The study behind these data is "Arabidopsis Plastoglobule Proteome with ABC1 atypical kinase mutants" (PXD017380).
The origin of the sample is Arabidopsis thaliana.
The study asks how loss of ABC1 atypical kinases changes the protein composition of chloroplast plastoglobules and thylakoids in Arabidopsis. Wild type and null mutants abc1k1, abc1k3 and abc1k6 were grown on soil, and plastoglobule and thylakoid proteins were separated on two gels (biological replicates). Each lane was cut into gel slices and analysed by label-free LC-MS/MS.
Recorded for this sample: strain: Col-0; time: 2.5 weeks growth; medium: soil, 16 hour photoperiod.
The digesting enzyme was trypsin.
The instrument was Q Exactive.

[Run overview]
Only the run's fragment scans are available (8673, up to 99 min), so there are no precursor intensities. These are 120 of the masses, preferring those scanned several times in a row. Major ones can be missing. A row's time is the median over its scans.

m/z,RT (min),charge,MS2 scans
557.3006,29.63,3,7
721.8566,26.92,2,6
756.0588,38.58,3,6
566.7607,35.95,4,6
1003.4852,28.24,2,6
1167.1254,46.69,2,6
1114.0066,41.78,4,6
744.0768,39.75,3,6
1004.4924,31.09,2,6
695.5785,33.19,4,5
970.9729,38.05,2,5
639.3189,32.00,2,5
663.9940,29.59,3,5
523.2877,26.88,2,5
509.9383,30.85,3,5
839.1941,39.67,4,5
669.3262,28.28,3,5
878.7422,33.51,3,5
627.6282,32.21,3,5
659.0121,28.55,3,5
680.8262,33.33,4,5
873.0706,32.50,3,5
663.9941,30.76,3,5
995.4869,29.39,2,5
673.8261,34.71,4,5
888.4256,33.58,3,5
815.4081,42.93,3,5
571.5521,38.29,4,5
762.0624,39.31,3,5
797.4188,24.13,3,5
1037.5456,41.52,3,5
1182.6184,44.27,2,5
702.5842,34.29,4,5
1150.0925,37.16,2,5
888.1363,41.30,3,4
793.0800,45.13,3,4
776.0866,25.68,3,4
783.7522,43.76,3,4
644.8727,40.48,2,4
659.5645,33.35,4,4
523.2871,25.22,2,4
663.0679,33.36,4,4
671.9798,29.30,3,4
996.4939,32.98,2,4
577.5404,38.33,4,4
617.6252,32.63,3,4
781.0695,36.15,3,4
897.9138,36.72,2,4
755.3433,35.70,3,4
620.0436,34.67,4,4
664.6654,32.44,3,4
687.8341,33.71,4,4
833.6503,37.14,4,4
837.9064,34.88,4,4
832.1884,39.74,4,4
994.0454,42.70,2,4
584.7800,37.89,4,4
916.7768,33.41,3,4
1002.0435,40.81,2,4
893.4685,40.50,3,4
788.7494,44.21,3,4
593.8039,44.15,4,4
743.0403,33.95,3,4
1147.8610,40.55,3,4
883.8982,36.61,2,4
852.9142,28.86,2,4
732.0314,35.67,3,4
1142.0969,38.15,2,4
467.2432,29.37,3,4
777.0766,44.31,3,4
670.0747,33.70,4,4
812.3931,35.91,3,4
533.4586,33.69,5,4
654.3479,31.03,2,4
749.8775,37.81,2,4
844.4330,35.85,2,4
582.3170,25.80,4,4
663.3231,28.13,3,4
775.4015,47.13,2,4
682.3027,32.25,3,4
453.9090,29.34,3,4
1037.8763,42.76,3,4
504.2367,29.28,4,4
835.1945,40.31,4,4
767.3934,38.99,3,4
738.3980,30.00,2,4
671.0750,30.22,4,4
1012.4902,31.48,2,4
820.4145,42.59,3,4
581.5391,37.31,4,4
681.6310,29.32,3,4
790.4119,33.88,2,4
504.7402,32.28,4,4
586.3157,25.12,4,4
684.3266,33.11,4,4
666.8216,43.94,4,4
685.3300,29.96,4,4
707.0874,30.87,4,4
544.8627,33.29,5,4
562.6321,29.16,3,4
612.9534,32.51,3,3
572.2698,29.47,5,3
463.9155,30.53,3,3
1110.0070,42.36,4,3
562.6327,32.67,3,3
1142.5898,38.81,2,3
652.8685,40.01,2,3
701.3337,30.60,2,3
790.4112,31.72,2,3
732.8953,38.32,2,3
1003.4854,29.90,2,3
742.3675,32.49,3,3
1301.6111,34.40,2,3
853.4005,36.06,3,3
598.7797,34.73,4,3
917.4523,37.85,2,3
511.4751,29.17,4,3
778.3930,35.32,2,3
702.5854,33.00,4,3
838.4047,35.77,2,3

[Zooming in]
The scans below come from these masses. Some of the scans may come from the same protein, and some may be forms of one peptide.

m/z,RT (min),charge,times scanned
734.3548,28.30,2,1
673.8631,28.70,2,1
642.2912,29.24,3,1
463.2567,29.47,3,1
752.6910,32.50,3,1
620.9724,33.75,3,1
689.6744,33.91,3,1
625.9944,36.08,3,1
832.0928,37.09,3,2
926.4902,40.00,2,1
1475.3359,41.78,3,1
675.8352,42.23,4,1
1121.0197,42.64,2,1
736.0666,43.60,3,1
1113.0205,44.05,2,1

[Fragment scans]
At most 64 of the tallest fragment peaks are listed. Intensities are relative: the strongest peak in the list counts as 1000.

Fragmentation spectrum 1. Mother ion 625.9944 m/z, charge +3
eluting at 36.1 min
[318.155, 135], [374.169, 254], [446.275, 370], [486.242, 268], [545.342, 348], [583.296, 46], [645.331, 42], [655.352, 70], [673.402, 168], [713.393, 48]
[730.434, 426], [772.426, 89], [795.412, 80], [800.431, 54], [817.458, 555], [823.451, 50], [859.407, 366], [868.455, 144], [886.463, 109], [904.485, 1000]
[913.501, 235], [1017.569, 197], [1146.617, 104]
Best match: VAM(ox)PAPFEISSGQVTIGR
Est. probability: 99%
Other contenders: none in contention
Fragment annotation: y4 = 446.275; b5 = 486.242; y5 = 545.342; b6 = 583.296; internal-PAPFEI = 655.352; y6 = 673.402; y7-NH3 = 713.393; y7 = 730.434; b8-CH4SO = 795.412; y8-NH3 = 800.431; y8 = 817.458; b8 = 859.407; y9 = 904.485; y10 = 1017.569; y11 = 1146.617

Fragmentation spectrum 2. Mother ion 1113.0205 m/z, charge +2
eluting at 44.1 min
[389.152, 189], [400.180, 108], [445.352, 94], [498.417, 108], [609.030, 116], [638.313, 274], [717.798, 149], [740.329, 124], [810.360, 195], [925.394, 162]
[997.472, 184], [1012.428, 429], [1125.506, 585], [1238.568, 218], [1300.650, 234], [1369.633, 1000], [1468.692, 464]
Best match: DLGINDEVMLLSDGN(deam)GEFTGK
Est. probability: 90%
Other contenders: none in contention
Fragment annotation: internal-GIND = 400.180; y6 = 638.313; y8 = 810.360; y9 = 925.394; y10 = 1012.428; y11 = 1125.506; y12 = 1238.568; b12 = 1300.650; y13 = 1369.633; y14 = 1468.692

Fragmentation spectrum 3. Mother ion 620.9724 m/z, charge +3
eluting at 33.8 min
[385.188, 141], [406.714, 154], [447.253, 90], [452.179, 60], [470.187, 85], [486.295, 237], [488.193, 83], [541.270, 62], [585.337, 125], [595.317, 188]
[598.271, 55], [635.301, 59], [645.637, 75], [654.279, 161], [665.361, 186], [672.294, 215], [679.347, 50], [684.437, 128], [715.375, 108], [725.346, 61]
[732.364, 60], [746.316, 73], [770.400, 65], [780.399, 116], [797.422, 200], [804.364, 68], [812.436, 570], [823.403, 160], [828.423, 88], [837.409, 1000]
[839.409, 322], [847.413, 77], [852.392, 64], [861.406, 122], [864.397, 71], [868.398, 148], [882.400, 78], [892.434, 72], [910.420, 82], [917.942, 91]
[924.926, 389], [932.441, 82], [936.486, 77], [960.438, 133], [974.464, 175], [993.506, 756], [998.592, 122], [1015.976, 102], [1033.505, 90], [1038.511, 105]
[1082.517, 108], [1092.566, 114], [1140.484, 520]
Best match: EAEASPSPVGVGDAFSNVK
Est. probability: 99%
Other contenders: none in contention
Fragment annotation: y4 = 447.253; b5-H2O = 470.187; b5 = 488.193; y12 2+ = 595.317; b7-H2O = 654.279; y6 = 665.361; b7 = 672.294; y7 = 780.399; y8 = 837.409; b9 = 868.398; y9 = 936.486; y10 = 993.506; y11 = 1092.566

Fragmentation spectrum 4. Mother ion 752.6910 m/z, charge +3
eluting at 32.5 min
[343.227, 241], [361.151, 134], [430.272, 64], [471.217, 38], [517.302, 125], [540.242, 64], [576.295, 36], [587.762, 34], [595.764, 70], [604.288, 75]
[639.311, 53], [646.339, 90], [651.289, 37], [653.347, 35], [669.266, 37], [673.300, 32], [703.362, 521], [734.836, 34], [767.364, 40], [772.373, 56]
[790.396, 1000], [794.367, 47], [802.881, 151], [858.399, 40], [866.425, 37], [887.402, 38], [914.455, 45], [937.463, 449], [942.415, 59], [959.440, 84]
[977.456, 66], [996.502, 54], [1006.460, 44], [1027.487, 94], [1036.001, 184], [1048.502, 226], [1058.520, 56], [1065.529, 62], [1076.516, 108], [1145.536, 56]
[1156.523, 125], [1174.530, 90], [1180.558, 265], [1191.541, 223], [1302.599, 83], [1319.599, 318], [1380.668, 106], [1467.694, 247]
Best match: ANGYFVHSTVDQFSGESSPVK
Est. probability: 99%
Other contenders: none in contention
Fragment annotation: y4 = 430.272; y5 = 517.302; b11-NH3 2+ = 587.762; y6 = 646.339; b12-H2O 2+ = 651.289; y7 = 703.362; y8-H2O = 772.373; y8 = 790.396; y15-NH3 2+ = 794.367; y15 2+ = 802.881; b8-H2O = 858.399; y9 = 937.463; b9-H2O = 959.440; b9 = 977.456; y19-NH3 2+ = 1027.487; y19 2+ = 1036.001; y10-NH3 = 1048.502; b10-H2O = 1058.520; y10 = 1065.529; b10 = 1076.516; b11-NH3 = 1174.530; y11 = 1180.558; b11 = 1191.541; b12-NH3 = 1302.599; b12 = 1319.599; y13 = 1380.668; y14 = 1467.694

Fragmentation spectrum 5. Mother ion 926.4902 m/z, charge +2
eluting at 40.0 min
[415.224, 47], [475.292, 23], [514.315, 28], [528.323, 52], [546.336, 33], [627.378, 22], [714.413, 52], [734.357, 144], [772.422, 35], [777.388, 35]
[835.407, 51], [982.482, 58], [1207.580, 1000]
Best match: TILFAVPGAFTPTC(pam)SQK
Est. probability: 35%
Other contenders: another sequence or form - 65%
Fragment annotation: b4 = 475.292; b5-H2O = 528.323; b5 = 546.336; b6-H2O = 627.378; y6 = 734.357; y7 = 835.407; y8 = 982.482; y11 = 1207.580

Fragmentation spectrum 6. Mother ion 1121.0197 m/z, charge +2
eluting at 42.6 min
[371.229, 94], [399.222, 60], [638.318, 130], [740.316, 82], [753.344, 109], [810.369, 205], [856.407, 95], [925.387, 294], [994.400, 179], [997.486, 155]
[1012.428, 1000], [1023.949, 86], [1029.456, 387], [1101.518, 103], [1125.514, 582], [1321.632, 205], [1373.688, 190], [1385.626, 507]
Compared with scan 2, this peptide measures about 16.00 Da heavier. The peaks in common include that scan's y6, y8, y9, y10 and y11. Moved by the same mass: scan 2's y13 to 1385.626.
Best match: DLGINDEVM(ox)LLSDGN(deam)GEFTGK
Est. probability: 90%
Other contenders: none in contention
Fragment annotation: a4 = 371.229; b4 = 399.222; y6 = 638.318; b7-NH3 = 740.316; y7 = 753.344; y8 = 810.369; b8 = 856.407; y9 = 925.387; y10-H2O = 994.400; y10 = 1012.428; y11 = 1125.514; y13-CH4SO = 1321.632; y13 = 1385.626

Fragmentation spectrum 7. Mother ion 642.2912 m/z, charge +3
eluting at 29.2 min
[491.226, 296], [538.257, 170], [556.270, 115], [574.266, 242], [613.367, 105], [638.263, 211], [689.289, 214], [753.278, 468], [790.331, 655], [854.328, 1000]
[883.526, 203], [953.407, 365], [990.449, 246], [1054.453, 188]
Best match: EQLNAESVTVTDM(ox)SGDGR
Est. probability: 90%
Other contenders: none in contention
Fragment annotation: y5 = 491.226; b5-H2O = 538.257; b5 = 556.270; y6 = 638.263; y7-CH4SO = 689.289; y7 = 753.278; y8 = 854.328; y9 = 953.407; y10-CH4SO = 990.449; y10 = 1054.453

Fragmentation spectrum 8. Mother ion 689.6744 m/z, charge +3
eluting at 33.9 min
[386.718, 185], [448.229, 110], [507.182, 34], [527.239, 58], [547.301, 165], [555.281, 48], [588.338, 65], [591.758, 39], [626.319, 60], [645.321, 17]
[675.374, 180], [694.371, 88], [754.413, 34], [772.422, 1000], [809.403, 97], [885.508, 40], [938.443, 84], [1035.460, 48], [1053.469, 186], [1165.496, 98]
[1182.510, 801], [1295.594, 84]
Best match: M(ox)SETNTTDAKTVPAEAEKK
Est. probability: 60%
Other contenders: another sequence or form - 40%
Fragment annotation: y7 2+ = 386.718; internal-PAEAEK = 626.319; y6 = 675.374; y13 2+ = 694.371; y7-H2O = 754.413; y7 = 772.422; b12 = 1295.594

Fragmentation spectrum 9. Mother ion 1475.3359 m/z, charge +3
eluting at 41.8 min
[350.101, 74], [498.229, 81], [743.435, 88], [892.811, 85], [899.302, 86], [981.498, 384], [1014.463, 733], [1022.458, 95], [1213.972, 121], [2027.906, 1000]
Best match: RC(cam)EPVSEM(ox)LFKNYNVC(cam)SPNAHMPAGLTDVNC(cam)SNPQSQR
Est. probability: 50%
Other contenders: RC(cam)EPVSEMLFKNYNVC(cam)SPNAHM(ox)PAGLTDVNC(cam)SNPQSQR - 10%; another sequence or form - 40%
Same sequence; the site is what is uncertain.
Fragment annotation (best match): b16 2+ = 1022.458

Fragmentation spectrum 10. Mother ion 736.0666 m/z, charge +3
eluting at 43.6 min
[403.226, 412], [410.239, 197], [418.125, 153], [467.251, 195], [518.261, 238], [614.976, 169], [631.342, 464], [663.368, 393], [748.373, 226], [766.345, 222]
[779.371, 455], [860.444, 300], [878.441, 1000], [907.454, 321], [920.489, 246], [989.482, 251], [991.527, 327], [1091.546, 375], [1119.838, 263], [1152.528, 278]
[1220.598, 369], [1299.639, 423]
Best match: SVALGIGIPVFYETQIDNAAK
Est. probability: 90%
Other contenders: none in contention
Fragment annotation: y4 = 403.226; b5-H2O = 410.239; y5 = 518.261; y6 = 631.342; y13 2+ = 748.373; y8 = 860.444; y9 = 989.482; y11 = 1299.639

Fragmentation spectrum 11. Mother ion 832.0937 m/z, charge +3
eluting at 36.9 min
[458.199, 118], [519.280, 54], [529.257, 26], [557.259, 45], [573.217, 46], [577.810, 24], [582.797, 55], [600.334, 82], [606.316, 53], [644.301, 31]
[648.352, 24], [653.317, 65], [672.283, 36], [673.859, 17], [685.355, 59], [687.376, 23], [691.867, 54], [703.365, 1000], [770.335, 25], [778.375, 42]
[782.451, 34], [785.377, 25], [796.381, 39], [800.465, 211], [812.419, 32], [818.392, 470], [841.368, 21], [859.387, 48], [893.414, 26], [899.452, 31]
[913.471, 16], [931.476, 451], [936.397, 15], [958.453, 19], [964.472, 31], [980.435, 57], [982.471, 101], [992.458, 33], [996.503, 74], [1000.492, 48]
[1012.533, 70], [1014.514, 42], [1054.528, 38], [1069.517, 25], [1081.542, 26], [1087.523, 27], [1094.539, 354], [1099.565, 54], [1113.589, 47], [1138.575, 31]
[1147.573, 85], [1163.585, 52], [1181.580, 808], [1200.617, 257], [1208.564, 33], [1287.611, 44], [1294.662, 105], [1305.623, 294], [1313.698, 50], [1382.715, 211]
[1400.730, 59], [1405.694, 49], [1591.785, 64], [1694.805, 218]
Best match: SISVGDKLPDSTLSYLDPSTGDVK
Est. probability: 99%
Other contenders: none in contention
Fragment annotation: y5 = 519.280; internal-PSTGDV = 557.259; y6 = 606.316; b13-H2O 2+ = 648.352; y7-H2O = 685.355; b7 = 687.376; b14-H2O 2+ = 691.867; y7 = 703.365; b8-H2O = 782.451; y8 = 818.392; y9-H2O = 913.471; y9 = 931.476; b10 = 1012.533; y20 2+ = 1054.528; y10 = 1094.539; b11 = 1099.565; y22-H2O 2+ = 1138.575; y22 2+ = 1147.573; y11 = 1181.580; b12 = 1200.617; y12 = 1294.662; b13 = 1313.698; b14-H2O = 1382.715; b14 = 1400.730; y16 = 1694.805

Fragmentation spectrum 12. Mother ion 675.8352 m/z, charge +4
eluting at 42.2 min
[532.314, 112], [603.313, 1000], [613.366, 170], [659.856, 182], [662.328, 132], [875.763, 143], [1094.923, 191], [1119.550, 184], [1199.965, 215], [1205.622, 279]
Best match: M(ox)EQSAAPQPPTMPLPYLPSSVEASR
Est. probability: 30%
Other contenders: MEQSAAPQPPTM(ox)PLPYLPSSVEASR - 25%; another sequence or form - 45%
Same sequence; the site is what is uncertain.
Fragment annotation (best match): y11 2+ = 603.313; y12 2+ = 659.856; y11 = 1205.622

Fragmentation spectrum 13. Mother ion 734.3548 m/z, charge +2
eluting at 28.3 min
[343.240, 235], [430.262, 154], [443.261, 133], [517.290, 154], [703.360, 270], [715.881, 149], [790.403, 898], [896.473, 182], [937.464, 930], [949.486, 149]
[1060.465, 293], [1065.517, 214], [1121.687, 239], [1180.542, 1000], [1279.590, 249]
Compared with scan 4, this peptide measures about 788.36 Da lighter. Shared peaks include scan 4's y4, y5, y7, y8, y9, y10 and y11.
Best match: STVDQFSGESSPVK
Est. probability: 99%
Other contenders: none in contention
Fragment annotation: y3 = 343.240; y4 = 430.262; y5 = 517.290; y7 = 703.360; y8 = 790.403; y9 = 937.464; y10 = 1065.517; y11 = 1180.542

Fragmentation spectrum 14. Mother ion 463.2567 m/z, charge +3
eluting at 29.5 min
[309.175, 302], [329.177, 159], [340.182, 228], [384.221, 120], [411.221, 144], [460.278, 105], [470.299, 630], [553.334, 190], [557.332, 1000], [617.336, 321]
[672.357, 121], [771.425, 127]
Best match: KEVIM(ox)VDPLEAK
Est. probability: 90%
Other contenders: none in contention
Fragment annotation: b5 2+ = 309.175; y4 = 460.278; b4 = 470.299; b5-CH4SO = 553.334; y5 = 557.332; b5 = 617.336; y6 = 672.357; y7 = 771.425

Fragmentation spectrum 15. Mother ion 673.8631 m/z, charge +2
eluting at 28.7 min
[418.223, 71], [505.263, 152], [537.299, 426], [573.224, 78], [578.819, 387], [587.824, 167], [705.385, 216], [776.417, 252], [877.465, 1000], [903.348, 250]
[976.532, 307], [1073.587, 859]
Best match: ATTPVTASISVGDK
Est. probability: 99%
Other contenders: none in contention
Fragment annotation: y5 = 505.263; y11 2+ = 537.299; y12-H2O 2+ = 578.819; y12 2+ = 587.824; y7 = 705.385; y8 = 776.417; y9 = 877.465; y10 = 976.532; y11 = 1073.587

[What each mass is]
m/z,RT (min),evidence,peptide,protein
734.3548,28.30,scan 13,STVDQFSGESSPVK,FKBP16-1
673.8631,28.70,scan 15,ATTPVTASISVGDK,PRXIIE
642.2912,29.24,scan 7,EQLNAESVTVTDM(ox)SGDGR,BOLA4
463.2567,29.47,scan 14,KEVIM(ox)VDPLEAK,hypothetical protein (A0A7G2F1K9)
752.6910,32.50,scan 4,ANGYFVHSTVDQFSGESSPVK,FKBP16-1
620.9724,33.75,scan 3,EAEASPSPVGVGDAFSNVK,UspA domain-containing protein (A0A178UCV0)
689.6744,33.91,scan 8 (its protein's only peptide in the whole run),M(ox)SETNTTDAKTVPAEAEKK (uncertain),"ABCB19, if the peptide is right (rests on one peptide)"
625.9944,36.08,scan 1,VAM(ox)PAPFEISSGQVTIGR,hypothetical protein (A0A7G2EBX1)
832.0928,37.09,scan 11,SISVGDKLPDSTLSYLDPSTGDVK,PRXIIE
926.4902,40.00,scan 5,TILFAVPGAFTPTC(pam)SQK (only a guess),"PRXIIE, if the peptide is right"
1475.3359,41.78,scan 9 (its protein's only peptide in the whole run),RC(cam)EPVSEM(ox)LFKNYNVC(cam)SPNAHMPAGLTDVNC(cam)SNPQSQR (uncertain),"ADP-ribosyl cyclase/cyclic ADP-ribose hydrolase (A0A5S9XV75), if the peptide is right (rests on one peptide)"
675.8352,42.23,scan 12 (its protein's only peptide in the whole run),M(ox)EQSAAPQPPTMPLPYLPSSVEASR (only a guess),"F15O4.11 (Q9LQH4), if the peptide is right (rests on one peptide)"
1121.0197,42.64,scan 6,DLGINDEVM(ox)LLSDGN(deam)GEFTGK,PRXIIE
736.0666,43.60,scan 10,SVALGIGIPVFYETQIDNAAK,LQY1
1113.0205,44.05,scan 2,DLGINDEVMLLSDGN(deam)GEFTGK,PRXIIE

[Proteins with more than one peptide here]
- Scans 2, 6, 11 and 15: 3 peptides of Peroxiredoxin-2E, chloroplastic (PRXIIE, Q949U7). These scans cover residues 65-95 and 161-181 of its 234 residues. Scan 5 may belong here too.
- Scans 4 and 13: 2 peptides of Peptidyl-prolyl cis-trans isomerase FKBP16-1, chloroplastic (FKBP16-1, Q944B0). These scans cover residues 116-136 of its 207 residues.